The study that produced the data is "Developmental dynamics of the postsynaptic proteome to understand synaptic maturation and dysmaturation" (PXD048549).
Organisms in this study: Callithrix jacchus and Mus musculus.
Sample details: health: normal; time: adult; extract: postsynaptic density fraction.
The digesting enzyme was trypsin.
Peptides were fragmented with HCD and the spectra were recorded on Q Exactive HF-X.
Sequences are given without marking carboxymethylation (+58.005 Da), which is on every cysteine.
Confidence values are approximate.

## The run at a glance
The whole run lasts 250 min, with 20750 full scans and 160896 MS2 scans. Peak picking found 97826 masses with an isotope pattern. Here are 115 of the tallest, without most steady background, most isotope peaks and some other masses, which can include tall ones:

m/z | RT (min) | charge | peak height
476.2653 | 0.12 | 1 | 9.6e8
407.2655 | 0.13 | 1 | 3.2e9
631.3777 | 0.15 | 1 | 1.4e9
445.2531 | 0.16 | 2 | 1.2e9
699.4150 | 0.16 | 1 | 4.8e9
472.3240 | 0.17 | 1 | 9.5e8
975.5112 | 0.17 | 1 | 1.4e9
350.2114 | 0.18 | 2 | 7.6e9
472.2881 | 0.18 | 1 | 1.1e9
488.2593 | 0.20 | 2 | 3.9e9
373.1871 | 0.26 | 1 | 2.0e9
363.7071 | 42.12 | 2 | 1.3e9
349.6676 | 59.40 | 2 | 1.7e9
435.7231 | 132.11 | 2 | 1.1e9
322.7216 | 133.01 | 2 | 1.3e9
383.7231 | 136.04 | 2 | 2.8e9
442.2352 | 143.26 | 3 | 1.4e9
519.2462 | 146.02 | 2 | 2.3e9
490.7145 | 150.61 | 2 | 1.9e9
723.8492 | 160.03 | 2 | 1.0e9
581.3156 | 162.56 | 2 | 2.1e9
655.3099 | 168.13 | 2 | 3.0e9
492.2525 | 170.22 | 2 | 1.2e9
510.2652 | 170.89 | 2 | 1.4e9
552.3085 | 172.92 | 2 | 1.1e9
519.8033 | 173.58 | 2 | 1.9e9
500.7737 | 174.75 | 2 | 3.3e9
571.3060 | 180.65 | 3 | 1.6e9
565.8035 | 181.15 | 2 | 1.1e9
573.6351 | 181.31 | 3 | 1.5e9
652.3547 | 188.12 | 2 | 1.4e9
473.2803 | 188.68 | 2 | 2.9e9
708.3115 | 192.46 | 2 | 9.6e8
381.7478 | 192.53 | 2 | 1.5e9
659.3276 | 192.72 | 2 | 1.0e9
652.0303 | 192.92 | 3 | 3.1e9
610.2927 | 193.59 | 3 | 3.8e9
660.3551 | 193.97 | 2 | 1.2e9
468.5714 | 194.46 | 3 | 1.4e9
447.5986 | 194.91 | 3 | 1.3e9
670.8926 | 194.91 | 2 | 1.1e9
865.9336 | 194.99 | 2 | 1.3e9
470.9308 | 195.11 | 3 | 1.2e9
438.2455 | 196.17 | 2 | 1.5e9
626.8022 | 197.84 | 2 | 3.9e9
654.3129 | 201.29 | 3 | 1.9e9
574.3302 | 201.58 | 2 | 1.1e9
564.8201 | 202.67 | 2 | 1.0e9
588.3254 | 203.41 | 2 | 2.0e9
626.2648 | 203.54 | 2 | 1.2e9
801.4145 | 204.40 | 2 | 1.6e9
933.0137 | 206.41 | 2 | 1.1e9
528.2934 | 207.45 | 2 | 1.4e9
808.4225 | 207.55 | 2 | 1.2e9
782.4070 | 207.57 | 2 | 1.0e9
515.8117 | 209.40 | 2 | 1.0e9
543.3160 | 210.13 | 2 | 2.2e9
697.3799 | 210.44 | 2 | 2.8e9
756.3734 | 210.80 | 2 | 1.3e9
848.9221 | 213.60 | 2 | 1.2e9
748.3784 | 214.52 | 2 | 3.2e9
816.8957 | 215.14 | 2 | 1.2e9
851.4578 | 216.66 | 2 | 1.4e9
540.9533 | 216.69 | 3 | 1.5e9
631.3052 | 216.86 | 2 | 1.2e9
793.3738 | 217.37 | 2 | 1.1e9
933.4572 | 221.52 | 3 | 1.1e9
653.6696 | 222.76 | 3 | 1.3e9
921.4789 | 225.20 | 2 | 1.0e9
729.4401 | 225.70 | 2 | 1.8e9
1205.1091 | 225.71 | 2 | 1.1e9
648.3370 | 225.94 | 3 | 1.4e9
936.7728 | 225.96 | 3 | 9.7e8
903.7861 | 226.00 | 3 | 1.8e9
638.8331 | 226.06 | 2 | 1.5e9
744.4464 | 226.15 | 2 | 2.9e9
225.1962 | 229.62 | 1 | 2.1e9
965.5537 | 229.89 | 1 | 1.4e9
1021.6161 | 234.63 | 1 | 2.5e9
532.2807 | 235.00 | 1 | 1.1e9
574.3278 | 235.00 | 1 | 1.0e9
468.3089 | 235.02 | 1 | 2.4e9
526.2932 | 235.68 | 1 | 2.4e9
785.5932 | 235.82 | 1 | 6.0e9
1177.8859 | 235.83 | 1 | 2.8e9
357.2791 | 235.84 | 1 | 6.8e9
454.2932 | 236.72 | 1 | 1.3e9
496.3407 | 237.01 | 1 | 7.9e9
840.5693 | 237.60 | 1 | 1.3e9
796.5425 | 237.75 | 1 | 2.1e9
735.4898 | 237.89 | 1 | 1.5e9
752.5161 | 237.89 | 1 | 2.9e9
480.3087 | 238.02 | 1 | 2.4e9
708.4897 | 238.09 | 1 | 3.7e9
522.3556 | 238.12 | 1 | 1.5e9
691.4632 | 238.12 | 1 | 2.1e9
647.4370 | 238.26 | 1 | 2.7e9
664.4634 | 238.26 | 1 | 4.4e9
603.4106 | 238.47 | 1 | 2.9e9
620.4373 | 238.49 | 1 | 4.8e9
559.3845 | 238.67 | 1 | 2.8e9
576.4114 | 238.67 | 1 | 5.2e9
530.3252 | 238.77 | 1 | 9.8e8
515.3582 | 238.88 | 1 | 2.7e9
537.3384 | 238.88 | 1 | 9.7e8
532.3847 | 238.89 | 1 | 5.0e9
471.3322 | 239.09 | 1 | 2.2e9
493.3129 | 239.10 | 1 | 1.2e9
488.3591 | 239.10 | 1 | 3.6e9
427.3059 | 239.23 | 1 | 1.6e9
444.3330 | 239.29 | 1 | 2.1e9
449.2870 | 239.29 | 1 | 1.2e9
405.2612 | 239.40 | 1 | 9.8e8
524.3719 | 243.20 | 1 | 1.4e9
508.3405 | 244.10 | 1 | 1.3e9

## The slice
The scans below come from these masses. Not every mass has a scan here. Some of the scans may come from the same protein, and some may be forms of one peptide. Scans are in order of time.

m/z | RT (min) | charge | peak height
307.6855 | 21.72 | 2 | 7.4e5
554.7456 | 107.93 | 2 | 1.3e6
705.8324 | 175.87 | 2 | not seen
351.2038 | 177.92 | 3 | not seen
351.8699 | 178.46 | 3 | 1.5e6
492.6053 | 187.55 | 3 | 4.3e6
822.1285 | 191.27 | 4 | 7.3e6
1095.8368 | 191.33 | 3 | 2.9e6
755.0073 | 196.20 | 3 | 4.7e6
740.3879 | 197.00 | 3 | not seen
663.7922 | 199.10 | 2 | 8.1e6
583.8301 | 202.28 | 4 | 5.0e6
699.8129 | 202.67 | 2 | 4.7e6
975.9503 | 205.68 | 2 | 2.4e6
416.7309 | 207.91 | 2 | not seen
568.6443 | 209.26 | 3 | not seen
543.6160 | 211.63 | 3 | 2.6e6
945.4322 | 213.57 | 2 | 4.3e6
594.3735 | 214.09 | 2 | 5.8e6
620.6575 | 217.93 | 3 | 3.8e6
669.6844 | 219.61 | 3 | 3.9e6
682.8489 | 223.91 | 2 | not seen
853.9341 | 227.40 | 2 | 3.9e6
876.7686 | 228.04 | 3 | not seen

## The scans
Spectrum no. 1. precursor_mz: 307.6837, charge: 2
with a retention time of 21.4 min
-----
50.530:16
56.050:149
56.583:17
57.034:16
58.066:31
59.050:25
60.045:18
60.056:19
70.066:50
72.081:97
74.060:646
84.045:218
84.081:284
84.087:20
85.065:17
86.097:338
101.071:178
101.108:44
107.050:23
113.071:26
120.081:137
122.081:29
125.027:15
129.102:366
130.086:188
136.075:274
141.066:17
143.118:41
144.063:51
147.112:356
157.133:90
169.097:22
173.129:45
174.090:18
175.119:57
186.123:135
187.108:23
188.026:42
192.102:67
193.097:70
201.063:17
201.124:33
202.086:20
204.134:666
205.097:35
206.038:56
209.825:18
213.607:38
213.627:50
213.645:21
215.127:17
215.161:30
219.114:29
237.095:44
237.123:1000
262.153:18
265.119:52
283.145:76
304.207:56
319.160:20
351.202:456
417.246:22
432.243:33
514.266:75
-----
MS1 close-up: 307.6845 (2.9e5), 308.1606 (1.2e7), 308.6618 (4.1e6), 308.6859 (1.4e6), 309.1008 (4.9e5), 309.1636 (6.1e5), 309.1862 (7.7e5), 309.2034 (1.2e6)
Call: unassigned

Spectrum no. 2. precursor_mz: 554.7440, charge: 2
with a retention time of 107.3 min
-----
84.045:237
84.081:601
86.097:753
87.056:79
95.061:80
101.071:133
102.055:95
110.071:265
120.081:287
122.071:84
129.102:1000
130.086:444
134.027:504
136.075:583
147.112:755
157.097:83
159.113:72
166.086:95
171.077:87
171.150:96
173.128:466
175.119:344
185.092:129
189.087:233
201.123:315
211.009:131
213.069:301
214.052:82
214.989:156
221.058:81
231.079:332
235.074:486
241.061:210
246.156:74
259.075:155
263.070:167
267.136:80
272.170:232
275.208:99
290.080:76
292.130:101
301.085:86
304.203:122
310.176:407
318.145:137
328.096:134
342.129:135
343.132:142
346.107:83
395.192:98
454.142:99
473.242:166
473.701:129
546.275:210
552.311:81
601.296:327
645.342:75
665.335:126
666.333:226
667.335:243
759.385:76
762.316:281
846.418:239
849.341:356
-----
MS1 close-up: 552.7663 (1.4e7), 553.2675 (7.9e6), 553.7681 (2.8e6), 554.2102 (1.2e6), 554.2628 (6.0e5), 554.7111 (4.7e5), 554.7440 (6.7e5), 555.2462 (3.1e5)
Call: TCSNVNWAR
Chance of being right: 90%
Close rivals: n/a
Protein: Zinc finger Ran-binding domain-containing protein 2 (Zranb2, Q9R020, Mus musculus)
Matched peaks: 235.074: a2 | 175.119: y1 | 846.418: y7 | 546.275: y4 | 263.070: b2 | 87.056: N immonium | 759.385: y6 | 645.342: y5 | 246.156: y2

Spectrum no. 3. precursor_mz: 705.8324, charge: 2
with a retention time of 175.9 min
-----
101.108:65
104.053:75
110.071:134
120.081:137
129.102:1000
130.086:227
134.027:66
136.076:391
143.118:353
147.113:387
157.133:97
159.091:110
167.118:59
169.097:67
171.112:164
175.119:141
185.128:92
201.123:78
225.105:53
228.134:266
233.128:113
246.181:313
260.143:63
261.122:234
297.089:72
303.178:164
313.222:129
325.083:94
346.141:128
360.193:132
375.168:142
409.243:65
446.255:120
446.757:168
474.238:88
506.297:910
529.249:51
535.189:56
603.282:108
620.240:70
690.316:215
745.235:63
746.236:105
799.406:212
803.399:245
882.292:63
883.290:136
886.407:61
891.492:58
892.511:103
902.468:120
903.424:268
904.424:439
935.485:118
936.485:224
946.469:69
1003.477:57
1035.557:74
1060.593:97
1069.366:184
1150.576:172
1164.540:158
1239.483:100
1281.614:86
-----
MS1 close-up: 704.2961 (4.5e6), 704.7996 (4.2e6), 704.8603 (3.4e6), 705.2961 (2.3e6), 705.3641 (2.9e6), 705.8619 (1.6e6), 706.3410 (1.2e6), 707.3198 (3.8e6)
Call: ALCYVISGQDQR
Chance of being right: 90%
Close rivals: n/a
Protein: Microtubule-associated protein 1S (MAP1S, U3BBR7)
Matched peaks: 136.076: Y immonium | 803.399: y7 | 690.316: y6 | 303.178: y2 | 175.119: y1 | 346.141: b3 | 902.468: y8 | 603.282: y5 | 157.133: a2 | 185.128: b2 | 167.118: b2-H2O

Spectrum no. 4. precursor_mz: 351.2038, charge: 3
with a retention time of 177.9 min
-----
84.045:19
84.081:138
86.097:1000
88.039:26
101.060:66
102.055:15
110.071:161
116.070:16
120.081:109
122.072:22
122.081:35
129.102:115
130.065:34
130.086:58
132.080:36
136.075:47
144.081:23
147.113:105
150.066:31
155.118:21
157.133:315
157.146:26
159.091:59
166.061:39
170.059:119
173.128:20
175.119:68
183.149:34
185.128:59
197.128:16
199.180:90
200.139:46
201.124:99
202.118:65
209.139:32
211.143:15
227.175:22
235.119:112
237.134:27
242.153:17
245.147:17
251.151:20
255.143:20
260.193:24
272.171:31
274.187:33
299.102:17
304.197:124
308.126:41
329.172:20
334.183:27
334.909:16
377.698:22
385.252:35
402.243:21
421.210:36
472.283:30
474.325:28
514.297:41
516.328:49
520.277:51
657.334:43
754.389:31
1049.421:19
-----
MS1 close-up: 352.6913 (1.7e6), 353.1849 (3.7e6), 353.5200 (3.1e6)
Call: ALLPHVLCK
Chance of being right: 99%
Close rivals: n/a
Protein: Heterogeneous nuclear ribonucleoprotein U-like protein 2 (HNRNPUL2, U3FSV2)
Matched peaks: 86.097: L/I immonium | 157.133: a2 | 110.071: H immonium | 84.081: K-NH3 immonium | 129.102: y1-H2O | 235.119: int(PH) | 147.113: y1 | 199.180: int(LL-CO) | 185.128: b2 | 130.086: y1-NH3 | 520.277: y4 | 657.334: y5 | 308.126: y2 | 421.210: y3 | 183.149: int(LP-CO) | 209.139: int(HV-CO) | 754.389: y6 | 334.183: int(PHV) | 237.134: int(HV) | 377.698: y6^2+ | 227.175: int(LL) | 329.172: y5^2+ | 211.143: int(LP)

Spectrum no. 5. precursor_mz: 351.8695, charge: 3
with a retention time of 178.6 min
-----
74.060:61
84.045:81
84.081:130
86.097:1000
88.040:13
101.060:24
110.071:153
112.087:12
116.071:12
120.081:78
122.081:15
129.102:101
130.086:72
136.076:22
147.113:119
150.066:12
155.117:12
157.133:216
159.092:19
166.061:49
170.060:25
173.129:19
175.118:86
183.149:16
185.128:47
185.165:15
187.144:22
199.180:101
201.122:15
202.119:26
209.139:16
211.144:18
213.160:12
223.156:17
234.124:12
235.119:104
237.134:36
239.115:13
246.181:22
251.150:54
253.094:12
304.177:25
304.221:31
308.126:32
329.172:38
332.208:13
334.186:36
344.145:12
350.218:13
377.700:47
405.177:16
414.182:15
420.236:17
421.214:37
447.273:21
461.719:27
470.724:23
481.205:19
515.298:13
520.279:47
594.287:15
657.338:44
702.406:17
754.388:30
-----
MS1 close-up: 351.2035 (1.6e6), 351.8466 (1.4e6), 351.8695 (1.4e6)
Call: ALLPHVLCK isolated at M+2
Chance of being right: 90%
Close rivals: n/a
Protein: Heterogeneous nuclear ribonucleoprotein U-like protein 2 (HNRNPUL2, U3FSV2)
Matched peaks: 86.097: L/I immonium | 157.133: a2 | 110.071: H immonium | 84.081: K-NH3 immonium | 147.113: y1 | 235.119: int(PH) | 129.102: y1-H2O | 130.086: y1-NH3 | 74.060: y1^2+ | 185.128: b2 | 520.279: y4 | 377.700: y6^2+ | 657.338: y5 | 329.172: y5^2+ | 421.214: y3 | 334.186: int(PHV) | 237.134: int(HV) | 308.126: y2 | 754.388: y6 | 447.273: int(LPHV) | 211.144: int(LP) | 183.149: int(LP-CO) | 209.139: int(HV-CO) | 185.165: int(VL-CO) | 350.218: int(HVL) | 213.160: int(VL)

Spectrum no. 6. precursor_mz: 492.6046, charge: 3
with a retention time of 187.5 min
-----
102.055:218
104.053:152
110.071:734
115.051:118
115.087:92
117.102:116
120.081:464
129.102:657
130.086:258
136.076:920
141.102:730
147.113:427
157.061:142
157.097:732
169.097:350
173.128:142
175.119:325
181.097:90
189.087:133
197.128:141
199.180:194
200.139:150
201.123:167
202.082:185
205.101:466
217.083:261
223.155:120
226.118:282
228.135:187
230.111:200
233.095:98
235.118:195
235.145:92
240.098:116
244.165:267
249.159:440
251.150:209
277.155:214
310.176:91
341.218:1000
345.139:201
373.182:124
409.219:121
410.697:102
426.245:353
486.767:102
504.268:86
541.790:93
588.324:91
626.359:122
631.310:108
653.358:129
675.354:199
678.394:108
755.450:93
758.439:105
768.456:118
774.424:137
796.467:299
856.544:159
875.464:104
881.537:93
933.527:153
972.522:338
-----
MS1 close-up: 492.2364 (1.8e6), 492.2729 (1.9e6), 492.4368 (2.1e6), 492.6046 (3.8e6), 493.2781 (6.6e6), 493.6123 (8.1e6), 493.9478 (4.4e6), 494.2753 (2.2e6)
Call: LYVQPTVSLHYR
Chance of being right: 95%
Close rivals: n/a
Protein: CD200 molecule (LOC100408222, A0A8I3WEE1)
Matched peaks: 136.076: Y immonium | 110.071: H immonium | 249.159: a2 | 972.522: y8 | 175.119: y1 | 277.155: b2 | 675.354: y5 | 774.424: y6 | 875.464: y7 | 486.767: y8^2+ | 541.790: y9-H2O^2+ | 588.324: y4

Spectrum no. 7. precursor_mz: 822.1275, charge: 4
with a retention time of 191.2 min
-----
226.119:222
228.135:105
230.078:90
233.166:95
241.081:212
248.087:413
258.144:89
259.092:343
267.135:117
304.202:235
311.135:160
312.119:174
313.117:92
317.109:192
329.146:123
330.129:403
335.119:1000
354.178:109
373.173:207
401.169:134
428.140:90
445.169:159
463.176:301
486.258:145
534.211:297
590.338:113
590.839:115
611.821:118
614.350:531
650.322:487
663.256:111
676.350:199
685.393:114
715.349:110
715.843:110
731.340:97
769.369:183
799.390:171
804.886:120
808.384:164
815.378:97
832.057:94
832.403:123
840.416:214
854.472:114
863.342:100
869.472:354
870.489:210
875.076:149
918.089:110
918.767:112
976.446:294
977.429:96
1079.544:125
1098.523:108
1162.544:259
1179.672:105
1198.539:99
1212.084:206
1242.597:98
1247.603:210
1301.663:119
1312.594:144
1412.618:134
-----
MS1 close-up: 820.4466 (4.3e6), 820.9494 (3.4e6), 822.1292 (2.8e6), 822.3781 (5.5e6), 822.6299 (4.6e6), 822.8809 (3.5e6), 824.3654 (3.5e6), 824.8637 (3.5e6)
Call: KEDLKPSAPQQEGEAAKEEEEVAEEAQSGGD
Chance of being right: 99%
Close rivals: n/a
Protein: Gamma-synuclein (SNCG, F6U4X0)
Matched peaks: 335.119: y4 | 614.350: b5 | 248.087: y3 | 330.129: int(AEE) | 869.472: b8 | 259.092: int(EE) | 463.176: y5 | 534.211: y6 | 1162.544: b21^2+ | 226.119: int(PQ) | 840.416: b16^2+ | 241.081: int(EE-H2O) | 1247.603: b23^2+ | 373.173: b3 | 1212.084: b22^2+ | 676.350: b12^2+ | 317.109: y4-H2O | 769.369: b14^2+ | 312.119: int(AEE-H2O) | 808.384: b22^3+ | 311.135: int(EAQ-H2O) | 445.169: y5-H2O | 875.076: b24^3+ | 486.258: b4 | 401.169: int(AEEA) | 329.146: int(EAQ) | 804.886: b15^2+ | 611.821: b11^2+ | 663.256: y7 | 918.089: b25^3+ | 354.178: int(PQQ) | 863.342: y9 | 832.057: b23^3+ | 230.078: y3-H2O | 258.144: b2

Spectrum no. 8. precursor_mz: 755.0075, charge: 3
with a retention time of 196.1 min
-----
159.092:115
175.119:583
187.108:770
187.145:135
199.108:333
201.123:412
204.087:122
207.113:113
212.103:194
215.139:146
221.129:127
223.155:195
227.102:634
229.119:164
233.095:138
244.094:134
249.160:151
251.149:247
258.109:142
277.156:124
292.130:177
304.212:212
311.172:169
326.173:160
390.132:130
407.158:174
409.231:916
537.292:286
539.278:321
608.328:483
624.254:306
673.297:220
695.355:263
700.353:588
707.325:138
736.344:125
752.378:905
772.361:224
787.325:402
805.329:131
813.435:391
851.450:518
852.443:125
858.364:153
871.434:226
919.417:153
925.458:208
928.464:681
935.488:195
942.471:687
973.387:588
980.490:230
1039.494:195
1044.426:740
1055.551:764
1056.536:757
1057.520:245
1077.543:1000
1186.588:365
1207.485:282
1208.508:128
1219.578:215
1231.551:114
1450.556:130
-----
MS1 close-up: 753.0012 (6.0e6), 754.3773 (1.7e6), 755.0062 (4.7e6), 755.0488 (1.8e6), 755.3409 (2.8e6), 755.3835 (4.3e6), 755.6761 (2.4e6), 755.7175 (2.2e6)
Call: HLEEDYADAYQDLYQPHR
Chance of being right: 99%
Close rivals: n/a
Protein: Voltage-dependent L-type calcium channel subunit beta-3 (Cacnb3, P54285, Mus musculus)
Matched peaks: 409.231: y3 | 1056.536: y8 | 1044.426: b9 | 928.464: y7 | 700.353: y5 | 973.387: b8 | 175.119: y1 | 787.325: b6 | 813.435: y6 | 624.254: b5 | 537.292: y4 | 1207.485: b10 | 251.149: b2 | 1219.578: y9 | 1039.494: y8-NH3 | 223.155: a2 | 407.158: int(YQD) | 858.364: b7 | 258.109: int(ADA) | 1450.556: b12

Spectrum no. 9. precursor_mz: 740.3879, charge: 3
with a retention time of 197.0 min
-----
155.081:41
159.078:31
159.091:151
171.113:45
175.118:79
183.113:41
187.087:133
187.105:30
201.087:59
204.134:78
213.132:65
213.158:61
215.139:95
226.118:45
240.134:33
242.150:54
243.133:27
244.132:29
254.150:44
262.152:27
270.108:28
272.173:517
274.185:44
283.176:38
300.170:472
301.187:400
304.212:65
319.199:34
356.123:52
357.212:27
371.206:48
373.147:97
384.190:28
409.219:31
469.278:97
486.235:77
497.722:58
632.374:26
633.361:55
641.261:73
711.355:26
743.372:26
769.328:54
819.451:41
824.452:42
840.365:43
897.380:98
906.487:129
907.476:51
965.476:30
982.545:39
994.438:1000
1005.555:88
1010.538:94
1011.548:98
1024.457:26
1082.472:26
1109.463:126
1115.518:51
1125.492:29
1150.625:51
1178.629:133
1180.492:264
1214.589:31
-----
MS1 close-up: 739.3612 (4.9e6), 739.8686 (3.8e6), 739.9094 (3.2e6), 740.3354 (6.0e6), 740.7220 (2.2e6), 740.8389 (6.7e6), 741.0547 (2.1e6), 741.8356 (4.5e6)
Call: TKEQANAVSDAVVSSVNTVATK
Chance of being right: 90%
Close rivals: n/a
Protein: Gamma-synuclein (SNCG, F6U4X0)
Matched peaks: 301.187: y3-H2O | 906.487: y9 | 1005.555: y10 | 633.361: y6 | 1115.518: b11 | 819.451: y8 | 319.199: y3 | 1214.589: b12 | 244.132: b4^2+ | 743.372: b7
Apparently also in the isolation window: LWADPGAQACFSR (2+), giving 175.118: y1 | 262.152: y2 | 300.170: b2 | 371.206: b3 | 409.219: y3 | 486.235: b4 | 769.328: y6 | 840.365: y7 | 897.380: y8 | 994.438: y9 | 1109.463: y10

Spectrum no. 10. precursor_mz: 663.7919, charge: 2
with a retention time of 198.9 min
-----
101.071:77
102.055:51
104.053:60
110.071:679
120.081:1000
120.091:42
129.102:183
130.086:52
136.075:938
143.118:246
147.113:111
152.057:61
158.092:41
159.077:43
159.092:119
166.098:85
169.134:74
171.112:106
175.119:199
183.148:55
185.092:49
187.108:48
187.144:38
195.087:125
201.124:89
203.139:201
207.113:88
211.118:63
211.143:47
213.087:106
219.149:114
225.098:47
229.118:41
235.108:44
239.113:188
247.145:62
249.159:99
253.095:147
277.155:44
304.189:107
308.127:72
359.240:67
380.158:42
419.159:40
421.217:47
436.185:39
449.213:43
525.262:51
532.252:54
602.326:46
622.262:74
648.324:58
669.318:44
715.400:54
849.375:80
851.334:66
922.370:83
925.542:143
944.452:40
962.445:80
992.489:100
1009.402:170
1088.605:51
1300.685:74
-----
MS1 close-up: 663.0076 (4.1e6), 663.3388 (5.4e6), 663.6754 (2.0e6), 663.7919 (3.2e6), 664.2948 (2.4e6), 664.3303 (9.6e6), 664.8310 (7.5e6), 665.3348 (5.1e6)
Call: GLFSANDWQCK
Chance of being right: 99%
Close rivals: n/a
Protein: Zinc finger Ran-binding domain-containing protein 2 (Zranb2, Q9R020, Mus musculus)
Matched peaks: 120.081: F immonium | 143.118: a2 | 129.102: y1-H2O | 1009.402: y8 | 159.092: W immonium | 147.113: y1 | 171.112: b2 | 922.370: y7 | 101.071: Q immonium | 622.262: y4 | 308.127: y2 | 851.334: y6 | 130.086: y1-NH3 | 419.159: y3-NH3 | 436.185: y3

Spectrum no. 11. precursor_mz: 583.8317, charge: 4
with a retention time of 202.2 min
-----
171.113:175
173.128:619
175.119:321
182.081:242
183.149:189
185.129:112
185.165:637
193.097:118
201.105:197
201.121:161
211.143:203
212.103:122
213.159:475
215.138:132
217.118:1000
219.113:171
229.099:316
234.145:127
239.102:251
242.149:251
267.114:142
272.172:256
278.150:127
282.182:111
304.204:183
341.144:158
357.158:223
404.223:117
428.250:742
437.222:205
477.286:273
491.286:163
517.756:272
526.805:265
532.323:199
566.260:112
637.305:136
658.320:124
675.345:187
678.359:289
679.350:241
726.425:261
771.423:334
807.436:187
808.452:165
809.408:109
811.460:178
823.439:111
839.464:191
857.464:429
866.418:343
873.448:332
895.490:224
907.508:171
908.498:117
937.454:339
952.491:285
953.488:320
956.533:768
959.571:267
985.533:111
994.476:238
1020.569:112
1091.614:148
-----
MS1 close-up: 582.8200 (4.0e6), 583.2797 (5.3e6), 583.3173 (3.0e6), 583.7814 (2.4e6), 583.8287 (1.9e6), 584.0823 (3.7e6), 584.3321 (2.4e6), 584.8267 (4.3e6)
Call: IKLEGHELPNELPAHLLPPSK
Chance of being right: 90%
Close rivals: n/a
Protein: EH domain containing 3 (EHD3, F7IEJ8)
Matched peaks: 217.118: y2-NH3 | 428.250: y4 | 771.423: b14^2+ | 959.571: y9 | 807.436: b7 | 234.145: y2 | 404.223: b7^2+

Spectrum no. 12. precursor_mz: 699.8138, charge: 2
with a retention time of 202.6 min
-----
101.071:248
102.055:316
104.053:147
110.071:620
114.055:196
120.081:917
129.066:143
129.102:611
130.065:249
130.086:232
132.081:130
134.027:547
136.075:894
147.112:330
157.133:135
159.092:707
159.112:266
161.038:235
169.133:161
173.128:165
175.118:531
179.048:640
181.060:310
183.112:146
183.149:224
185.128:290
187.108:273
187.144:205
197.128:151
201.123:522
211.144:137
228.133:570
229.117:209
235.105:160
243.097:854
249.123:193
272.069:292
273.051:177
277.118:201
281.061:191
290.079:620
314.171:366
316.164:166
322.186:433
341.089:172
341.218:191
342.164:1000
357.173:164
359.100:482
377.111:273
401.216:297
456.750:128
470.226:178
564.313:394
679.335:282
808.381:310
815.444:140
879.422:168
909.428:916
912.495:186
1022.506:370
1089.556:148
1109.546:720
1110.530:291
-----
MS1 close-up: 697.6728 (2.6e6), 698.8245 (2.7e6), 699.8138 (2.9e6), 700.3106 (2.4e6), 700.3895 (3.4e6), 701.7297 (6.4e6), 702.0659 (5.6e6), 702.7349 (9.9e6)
Call: CQSLTEDLEFR
Chance of being right: 99%
Close rivals: n/a
Protein: Lamin-B1 (LMNB1, F7EH81)
Matched peaks: 120.081: F immonium | 909.428: y7 | 1109.546: y9 | 290.079: b2 | 134.027: a1 | 175.118: y1 | 359.100: b3-H2O | 322.186: y2 | 564.313: y4 | 1022.506: y8 | 102.055: E immonium | 808.381: y6 | 272.069: b2-H2O | 679.335: y5 | 377.111: b3 | 101.071: Q immonium | 273.051: b2-NH3

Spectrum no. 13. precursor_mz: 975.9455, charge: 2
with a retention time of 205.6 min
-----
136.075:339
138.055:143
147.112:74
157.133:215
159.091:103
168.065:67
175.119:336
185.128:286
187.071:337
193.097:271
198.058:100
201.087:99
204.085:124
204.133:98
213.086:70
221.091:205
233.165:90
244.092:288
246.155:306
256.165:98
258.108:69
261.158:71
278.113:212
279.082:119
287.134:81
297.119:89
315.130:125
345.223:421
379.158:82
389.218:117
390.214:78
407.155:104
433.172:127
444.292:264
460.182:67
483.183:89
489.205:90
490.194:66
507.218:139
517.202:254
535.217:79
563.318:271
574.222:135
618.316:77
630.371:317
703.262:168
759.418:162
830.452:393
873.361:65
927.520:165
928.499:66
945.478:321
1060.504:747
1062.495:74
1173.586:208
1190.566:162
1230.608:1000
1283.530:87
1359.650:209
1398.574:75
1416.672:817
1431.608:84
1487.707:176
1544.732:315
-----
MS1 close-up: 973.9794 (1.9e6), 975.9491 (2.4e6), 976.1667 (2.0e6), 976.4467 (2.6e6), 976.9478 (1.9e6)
Call: GYGEGAGEGIDDAEWVVAR
Chance of being right: 99%
Close rivals: n/a
Protein: EH domain containing 3 (EHD3, F7IEJ8)
Matched peaks: 1230.608: y11 | 1416.672: y13 | 1060.504: y9 | 345.223: y3 | 830.452: y7 | 136.075: Y immonium | 187.071: int(GE) | 175.119: y1 | 945.478: y8 | 630.371: y5 | 1544.732: y15 | 246.155: y2 | 244.092: int(GEG) | 193.097: a2 | 444.292: y4 | 517.202: b6-H2O | 278.113: b3 | 1359.650: y12 | 1173.586: y10 | 221.091: b2 | 1487.707: y14 | 703.262: b8-H2O | 759.418: y6 | 507.218: a6 | 574.222: b7-H2O | 315.130: int(GEGA) | 407.155: b4 | 159.091: W immonium | 201.087: int(AE) | 379.158: a4 | 535.217: b6 | 258.108: int(EGA)

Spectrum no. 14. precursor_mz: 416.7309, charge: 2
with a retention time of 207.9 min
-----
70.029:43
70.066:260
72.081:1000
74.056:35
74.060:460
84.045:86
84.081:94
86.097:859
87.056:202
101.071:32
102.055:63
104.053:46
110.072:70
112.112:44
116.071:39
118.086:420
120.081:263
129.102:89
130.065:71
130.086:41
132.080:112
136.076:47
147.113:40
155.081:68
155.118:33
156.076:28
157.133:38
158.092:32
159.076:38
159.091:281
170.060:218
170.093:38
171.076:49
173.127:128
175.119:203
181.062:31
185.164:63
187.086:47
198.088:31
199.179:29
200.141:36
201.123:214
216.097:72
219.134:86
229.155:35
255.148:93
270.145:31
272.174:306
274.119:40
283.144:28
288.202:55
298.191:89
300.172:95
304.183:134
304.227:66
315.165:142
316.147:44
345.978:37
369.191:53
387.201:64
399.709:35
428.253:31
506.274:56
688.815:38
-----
Call: none found

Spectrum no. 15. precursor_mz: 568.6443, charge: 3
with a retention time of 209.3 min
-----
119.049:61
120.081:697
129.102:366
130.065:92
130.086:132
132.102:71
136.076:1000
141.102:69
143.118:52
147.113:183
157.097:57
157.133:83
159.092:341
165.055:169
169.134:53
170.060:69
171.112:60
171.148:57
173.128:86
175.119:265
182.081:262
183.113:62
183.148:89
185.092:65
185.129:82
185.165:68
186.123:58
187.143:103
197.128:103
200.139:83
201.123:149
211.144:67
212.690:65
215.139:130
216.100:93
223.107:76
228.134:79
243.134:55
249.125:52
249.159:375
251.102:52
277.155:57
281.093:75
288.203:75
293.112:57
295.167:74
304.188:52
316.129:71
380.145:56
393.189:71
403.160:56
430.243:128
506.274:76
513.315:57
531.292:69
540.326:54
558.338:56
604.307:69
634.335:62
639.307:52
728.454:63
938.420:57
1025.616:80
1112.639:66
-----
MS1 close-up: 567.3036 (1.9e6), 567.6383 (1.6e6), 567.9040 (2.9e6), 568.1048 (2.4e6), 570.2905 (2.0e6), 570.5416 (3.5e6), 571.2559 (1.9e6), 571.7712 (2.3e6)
Call: YLWESPSLAVKPWK
Chance of being right: 99%
Close rivals: n/a
Protein: Elongator complex protein 1 (ELP1, F7HYM0)
Matched peaks: 136.076: Y immonium | 249.159: a2 | 129.102: y1-H2O | 159.092: W immonium | 147.113: y1 | 130.086: y1-NH3 | 430.243: y3 | 1025.616: y9 | 1112.639: y10 | 728.454: y6 | 277.155: b2 | 513.315: y9^2+ | 558.338: y4 | 403.160: int(WES) | 540.326: y4-H2O

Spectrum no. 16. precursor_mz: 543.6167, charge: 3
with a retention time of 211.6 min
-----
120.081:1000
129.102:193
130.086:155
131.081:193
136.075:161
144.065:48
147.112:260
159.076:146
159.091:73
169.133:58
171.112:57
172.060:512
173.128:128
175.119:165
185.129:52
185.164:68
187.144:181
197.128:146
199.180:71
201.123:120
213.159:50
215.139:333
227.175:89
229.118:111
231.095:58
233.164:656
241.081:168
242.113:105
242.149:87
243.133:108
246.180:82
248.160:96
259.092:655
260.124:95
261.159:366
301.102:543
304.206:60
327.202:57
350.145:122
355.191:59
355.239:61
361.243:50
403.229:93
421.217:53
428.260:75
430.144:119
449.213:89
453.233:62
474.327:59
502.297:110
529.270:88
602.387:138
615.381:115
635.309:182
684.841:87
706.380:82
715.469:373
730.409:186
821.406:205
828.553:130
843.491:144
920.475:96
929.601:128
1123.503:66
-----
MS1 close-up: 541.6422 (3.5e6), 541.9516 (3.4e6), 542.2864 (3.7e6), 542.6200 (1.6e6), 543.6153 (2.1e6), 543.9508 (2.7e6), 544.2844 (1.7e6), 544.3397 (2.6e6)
Call: FLVPDHVN(deam)MSELVK
Chance of being right: 99%
Close rivals: n/a
Protein: Microtubule-associated protein 1 light chain 3 alpha (Map1lc3a, Q91VR7, Mus musculus)
Matched peaks: 120.081: F immonium | 233.164: a2 | 261.159: b2 | 147.112: y1 | 821.406: y7 | 129.102: y1-H2O | 635.309: y11^2+ | 130.086: y1-NH3 | 350.145: int(PDH) | 920.475: y8 | 449.213: int(VPDH) | 529.270: y9^2+ | 684.841: y12^2+ | 246.180: y2 | 706.380: y6 | 453.233: b8-H2O^2+

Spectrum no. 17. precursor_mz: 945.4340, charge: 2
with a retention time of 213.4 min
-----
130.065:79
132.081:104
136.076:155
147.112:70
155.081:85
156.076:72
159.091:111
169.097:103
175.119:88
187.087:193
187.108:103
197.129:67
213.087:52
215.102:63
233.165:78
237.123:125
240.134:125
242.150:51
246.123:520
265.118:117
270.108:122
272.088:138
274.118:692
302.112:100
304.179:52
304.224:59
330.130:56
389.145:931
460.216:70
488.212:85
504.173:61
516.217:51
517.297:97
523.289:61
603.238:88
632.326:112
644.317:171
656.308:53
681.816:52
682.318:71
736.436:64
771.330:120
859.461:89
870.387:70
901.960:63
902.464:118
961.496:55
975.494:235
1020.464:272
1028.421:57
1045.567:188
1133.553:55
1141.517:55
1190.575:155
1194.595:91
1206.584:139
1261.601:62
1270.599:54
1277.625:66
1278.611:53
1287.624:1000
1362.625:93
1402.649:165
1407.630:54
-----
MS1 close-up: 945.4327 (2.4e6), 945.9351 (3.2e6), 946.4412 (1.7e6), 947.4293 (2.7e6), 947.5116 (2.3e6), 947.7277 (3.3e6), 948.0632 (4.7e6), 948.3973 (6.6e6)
Call: SWDVDPGICNLDEQLK
Chance of being right: 99%
Close rivals: n/a
Protein: Microtubule-associated protein 1S (MAP1S, U3BBR7)
Matched peaks: 1287.624: y11 | 389.145: b3 | 274.118: b2 | 246.123: a2 | 1020.464: y8 | 644.317: y11^2+ | 1402.649: y12 | 1190.575: y10 | 270.108: int(DPG) | 632.326: y5 | 159.091: W immonium | 187.108: int(DV-CO) | 302.112: int(WD) | 517.297: y4 | 603.238: b5 | 488.212: b4 | 155.081: int(PG) | 147.112: y1 | 460.216: a4 | 215.102: int(DV) | 504.173: int(CNLD) | 330.130: int(DVD) | 1133.553: y9 | 1270.599: y11-NH3 | 656.308: int(PGICNL) | 213.087: int(DP) | 242.150: int(QL)

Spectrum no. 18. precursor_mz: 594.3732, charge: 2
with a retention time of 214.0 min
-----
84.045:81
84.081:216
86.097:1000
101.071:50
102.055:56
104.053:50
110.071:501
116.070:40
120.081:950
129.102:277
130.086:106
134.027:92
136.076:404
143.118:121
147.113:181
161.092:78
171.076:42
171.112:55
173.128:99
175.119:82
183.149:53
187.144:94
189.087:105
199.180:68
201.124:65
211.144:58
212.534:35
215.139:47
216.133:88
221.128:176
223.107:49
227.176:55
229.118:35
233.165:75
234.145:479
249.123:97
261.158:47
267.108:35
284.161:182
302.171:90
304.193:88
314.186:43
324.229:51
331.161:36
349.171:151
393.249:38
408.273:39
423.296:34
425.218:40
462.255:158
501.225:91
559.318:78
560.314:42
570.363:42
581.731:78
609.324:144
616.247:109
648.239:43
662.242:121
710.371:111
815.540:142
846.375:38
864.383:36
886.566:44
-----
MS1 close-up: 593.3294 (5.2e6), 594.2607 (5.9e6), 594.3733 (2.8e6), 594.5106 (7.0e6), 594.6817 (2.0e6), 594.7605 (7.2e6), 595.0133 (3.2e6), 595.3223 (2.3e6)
Call: TSLAPIIVFVK
Chance of being right: 99%
Close rivals: n/a
Protein: Voltage-dependent L-type calcium channel subunit beta-3 (Cacnb3, P54285, Mus musculus)
Matched peaks: 86.097: L/I immonium | 120.081: F immonium | 129.102: y1-H2O | 84.081: K-NH3 immonium | 284.161: b3-H2O | 147.113: y1 | 815.540: y7 | 130.086: y1-NH3 | 189.087: b2 | 302.171: b3 | 161.092: a2 | 324.229: int(PII) | 886.566: y8 | 171.076: b2-H2O | 570.363: int(PIIVF) | 408.273: y7^2+ | 393.249: y3 | 423.296: int(PIIV)

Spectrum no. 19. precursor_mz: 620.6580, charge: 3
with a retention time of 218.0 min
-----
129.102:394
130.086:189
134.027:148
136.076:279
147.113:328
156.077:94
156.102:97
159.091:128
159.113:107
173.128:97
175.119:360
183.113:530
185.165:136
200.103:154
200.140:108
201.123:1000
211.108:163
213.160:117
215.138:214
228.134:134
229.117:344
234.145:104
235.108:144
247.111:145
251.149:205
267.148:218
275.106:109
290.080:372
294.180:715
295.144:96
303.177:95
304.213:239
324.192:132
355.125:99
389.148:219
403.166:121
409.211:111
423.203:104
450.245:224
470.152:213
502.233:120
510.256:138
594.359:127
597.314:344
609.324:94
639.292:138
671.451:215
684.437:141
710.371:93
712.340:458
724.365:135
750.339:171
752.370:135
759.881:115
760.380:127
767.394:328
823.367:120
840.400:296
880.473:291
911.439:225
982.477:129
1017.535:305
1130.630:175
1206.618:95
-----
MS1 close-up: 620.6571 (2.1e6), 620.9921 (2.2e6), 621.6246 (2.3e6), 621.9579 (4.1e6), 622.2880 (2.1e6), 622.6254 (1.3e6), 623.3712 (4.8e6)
Call: EVICQVLHLGTVTDFK
Chance of being right: 99%
Close rivals: n/a
Protein: CD200 molecule (LOC100408222, A0A8I3WEE1)
Matched peaks: 201.123: a2 | 294.180: y2 | 712.340: b6-H2O | 129.102: y1-H2O | 229.117: b2 | 767.394: y7 | 147.113: y1 | 1017.535: y9 | 880.473: y8 | 389.148: int(CQV) | 130.086: y1-NH3 | 1130.630: y10 | 211.108: b2-H2O | 510.256: y4 | 324.192: b3-H2O | 760.380: y13^2+ 13C | 403.166: int(ICQ) | 502.233: int(VICQ) | 759.881: y13^2+ | 409.211: y3 | 609.324: y5 | 710.371: y6
Apparently also in the isolation window: FFQPTEMAAQDFFQR (3+), giving 175.119: y1 | 295.144: b2 | 303.177: y2 | 423.203: b3 | 450.245: y3 | 597.314: y4 | 750.339: b6 | 840.400: y6 | 911.439: y7 | 982.477: y8

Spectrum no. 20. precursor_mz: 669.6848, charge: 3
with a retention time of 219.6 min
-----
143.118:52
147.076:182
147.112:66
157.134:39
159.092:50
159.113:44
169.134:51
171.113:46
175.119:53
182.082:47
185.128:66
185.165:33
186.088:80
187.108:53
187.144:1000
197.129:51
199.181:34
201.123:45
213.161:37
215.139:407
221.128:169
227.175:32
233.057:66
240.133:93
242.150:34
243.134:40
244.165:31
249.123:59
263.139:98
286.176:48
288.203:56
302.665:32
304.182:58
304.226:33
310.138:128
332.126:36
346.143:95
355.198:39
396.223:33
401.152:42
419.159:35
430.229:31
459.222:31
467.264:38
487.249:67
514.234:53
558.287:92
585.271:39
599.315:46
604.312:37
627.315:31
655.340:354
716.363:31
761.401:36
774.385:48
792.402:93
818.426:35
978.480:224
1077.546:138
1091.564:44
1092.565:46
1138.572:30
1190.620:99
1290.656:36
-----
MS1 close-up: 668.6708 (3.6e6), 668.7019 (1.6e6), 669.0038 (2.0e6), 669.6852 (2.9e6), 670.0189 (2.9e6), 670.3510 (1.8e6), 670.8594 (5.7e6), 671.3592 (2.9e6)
Call: TLASVCALLVWHPAGPGEK
Chance of being right: 99%
Close rivals: n/a
Protein: Microtubule-associated protein 1S (MAP1S, U3BBR7)
Matched peaks: 187.144: a2 | 215.139: b2 | 655.340: y7 | 978.480: y9 | 1077.546: y10 | 1190.620: y11 | 346.143: int(CAL) | 792.402: y8 | 558.287: y6 | 487.249: y5 | 233.057: int(CA) | 147.112: y1 | 185.128: int(LA) | 187.108: int(SV) | 197.129: b2-H2O | 159.092: W immonium | 774.385: y8-H2O | 286.176: b3 | 159.113: int(SV-CO) | 157.134: int(LA-CO) | 355.198: b4-H2O | 213.161: int(LV) | 332.126: int(VCA) | 419.159: int(ASVC) | 199.181: int(LL-CO) | 185.165: int(LV-CO) | 227.175: int(LL) | 430.229: y4

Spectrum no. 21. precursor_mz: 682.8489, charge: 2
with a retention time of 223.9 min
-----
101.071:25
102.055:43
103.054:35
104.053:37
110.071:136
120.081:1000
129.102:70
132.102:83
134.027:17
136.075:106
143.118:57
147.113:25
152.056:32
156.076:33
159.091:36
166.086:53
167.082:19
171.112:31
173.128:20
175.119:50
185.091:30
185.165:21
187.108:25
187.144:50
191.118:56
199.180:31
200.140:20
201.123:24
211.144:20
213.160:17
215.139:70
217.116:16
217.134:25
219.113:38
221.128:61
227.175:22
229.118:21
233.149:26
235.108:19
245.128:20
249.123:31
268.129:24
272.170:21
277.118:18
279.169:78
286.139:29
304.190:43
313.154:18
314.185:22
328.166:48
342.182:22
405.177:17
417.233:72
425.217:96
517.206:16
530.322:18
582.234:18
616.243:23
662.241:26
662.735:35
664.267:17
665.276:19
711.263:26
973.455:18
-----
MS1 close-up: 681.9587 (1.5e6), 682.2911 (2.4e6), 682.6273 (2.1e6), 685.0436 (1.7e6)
Call: AFEDMLQLIER
Chance of being right: 45%
Close rivals: another sequence or form (prob. 55%)
Protein: Elongator complex protein 1 (ELP1, F7HYM0), if the peptide is right
Matched peaks: 120.081: F immonium | 191.118: a2 | 175.119: y1 | 102.055: E immonium | 219.113: b2 | 104.053: M immonium | 101.071: Q immonium | 530.322: y4

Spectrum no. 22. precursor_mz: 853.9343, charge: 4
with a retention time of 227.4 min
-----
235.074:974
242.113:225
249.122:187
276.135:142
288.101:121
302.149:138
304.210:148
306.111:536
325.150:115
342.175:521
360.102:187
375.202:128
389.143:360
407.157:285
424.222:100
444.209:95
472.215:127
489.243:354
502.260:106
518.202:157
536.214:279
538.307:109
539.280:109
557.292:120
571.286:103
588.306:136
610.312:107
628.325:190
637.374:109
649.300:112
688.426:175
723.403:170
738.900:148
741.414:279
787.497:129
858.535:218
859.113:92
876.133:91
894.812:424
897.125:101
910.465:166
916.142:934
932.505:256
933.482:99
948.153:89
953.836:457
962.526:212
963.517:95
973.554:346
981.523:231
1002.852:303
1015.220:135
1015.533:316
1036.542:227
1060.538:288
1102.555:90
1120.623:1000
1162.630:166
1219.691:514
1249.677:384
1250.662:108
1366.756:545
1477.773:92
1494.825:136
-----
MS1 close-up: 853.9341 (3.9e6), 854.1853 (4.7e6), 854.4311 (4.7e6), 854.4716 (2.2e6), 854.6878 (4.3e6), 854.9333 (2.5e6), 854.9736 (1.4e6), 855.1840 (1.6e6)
Call: unassigned

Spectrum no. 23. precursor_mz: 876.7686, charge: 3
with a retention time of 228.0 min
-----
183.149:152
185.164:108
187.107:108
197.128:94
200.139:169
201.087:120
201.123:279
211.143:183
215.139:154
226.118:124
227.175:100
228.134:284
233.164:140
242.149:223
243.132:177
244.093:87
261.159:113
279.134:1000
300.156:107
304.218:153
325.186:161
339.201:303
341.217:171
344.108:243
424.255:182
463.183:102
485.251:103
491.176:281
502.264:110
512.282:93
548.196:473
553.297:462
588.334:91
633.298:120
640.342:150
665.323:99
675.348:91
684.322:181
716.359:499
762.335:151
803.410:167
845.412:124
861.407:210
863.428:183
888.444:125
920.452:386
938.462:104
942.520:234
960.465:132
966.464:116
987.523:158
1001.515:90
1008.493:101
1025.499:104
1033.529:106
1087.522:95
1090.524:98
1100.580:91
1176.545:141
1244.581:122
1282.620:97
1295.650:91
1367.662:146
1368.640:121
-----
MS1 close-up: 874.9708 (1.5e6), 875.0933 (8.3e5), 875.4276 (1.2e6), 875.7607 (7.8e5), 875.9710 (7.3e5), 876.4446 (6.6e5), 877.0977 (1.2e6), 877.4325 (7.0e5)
Call: EGSPLEDLALLEALSEVVENTENR isolated at M+1
Chance of being right: 85%
Close rivals: another sequence or form (prob. 15%)
Protein: Elongator complex protein 1 (ELP1, F7HYM0)
Matched peaks: 861.407: y7 | 762.335: y6 | 1176.545: y10 | 960.465: y8 | 633.298: y5 | 1025.499: b10

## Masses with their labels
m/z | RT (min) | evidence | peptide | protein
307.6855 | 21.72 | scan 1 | not assigned | -
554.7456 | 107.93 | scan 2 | TCSNVNWAR | Zranb2
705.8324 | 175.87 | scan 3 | ALCYVISGQDQR | MAP1S
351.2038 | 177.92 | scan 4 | ALLPHVLCK | HNRNPUL2
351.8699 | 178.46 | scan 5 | ALLPHVLCK isolated at M+2 | HNRNPUL2
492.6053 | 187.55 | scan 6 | LYVQPTVSLHYR | CD200 molecule (A0A8I3WEE1)
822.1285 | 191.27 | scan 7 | KEDLKPSAPQQEGEAAKEEEEVAEEAQSGGD | SNCG
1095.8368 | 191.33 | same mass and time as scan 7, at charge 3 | KEDLKPSAPQQEGEAAKEEEEVAEEAQSGGD | SNCG
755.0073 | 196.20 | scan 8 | HLEEDYADAYQDLYQPHR | Cacnb3
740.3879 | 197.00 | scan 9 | TKEQANAVSDAVVSSVNTVATK | SNCG
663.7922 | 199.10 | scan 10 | GLFSANDWQCK | Zranb2
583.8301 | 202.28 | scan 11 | IKLEGHELPNELPAHLLPPSK | EHD3
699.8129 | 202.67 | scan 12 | CQSLTEDLEFR | LMNB1
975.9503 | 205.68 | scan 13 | GYGEGAGEGIDDAEWVVAR | EHD3
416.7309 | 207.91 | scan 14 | not assigned | -
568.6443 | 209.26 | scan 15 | YLWESPSLAVKPWK | ELP1
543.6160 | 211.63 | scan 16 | FLVPDHVN(deam)MSELVK | Map1lc3a
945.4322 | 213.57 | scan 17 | SWDVDPGICNLDEQLK | MAP1S
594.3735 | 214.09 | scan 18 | TSLAPIIVFVK | Cacnb3
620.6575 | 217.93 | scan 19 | EVICQVLHLGTVTDFK | CD200 molecule (A0A8I3WEE1)
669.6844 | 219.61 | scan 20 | TLASVCALLVWHPAGPGEK | MAP1S
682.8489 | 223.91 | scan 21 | AFEDMLQLIER (only a guess) | ELP1, if the peptide is right
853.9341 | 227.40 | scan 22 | not assigned | -
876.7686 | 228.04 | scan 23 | EGSPLEDLALLEALSEVVENTENR isolated at M+1 | ELP1

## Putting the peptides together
- Scans 2 and 10: 2 peptides of Zinc finger Ran-binding domain-containing protein 2 (Zranb2, Q9R020, Mus musculus). These scans cover residues 62-81 of its 330 residues.
- Scans 3, 17 and 20: 3 peptides of Microtubule-associated protein 1S (MAP1S, U3BBR7). These scans cover residues 43-58, 406-424 and 977-988 of its 1063 residues.
- Scans 6 and 19: 2 peptides of CD200 molecule (LOC100408222, A0A8I3WEE1). These scans cover residues 133-144 and 205-220 of its 298 residues.
- Scans 7 and 9: 2 peptides of Gamma-synuclein (SNCG, F6U4X0). These scans cover residues 59-80 and 97-127 of its 127 residues.
- Scans 8 and 18: 2 peptides of Voltage-dependent L-type calcium channel subunit beta-3 (Cacnb3, P54285, Mus musculus). These scans cover residues 283-293 and 424-441 of its 484 residues.
- Scans 11 and 13: 2 peptides of EH domain containing 3 (EHD3, F7IEJ8). These scans cover residues 425-443 and 510-530 of its 535 residues.
- Scans 15 and 23: 2 peptides of Elongator complex protein 1 (ELP1, F7HYM0). These scans cover residues 581-594 and 1208-1231 of its 1340 residues. Scan 21 may belong here too.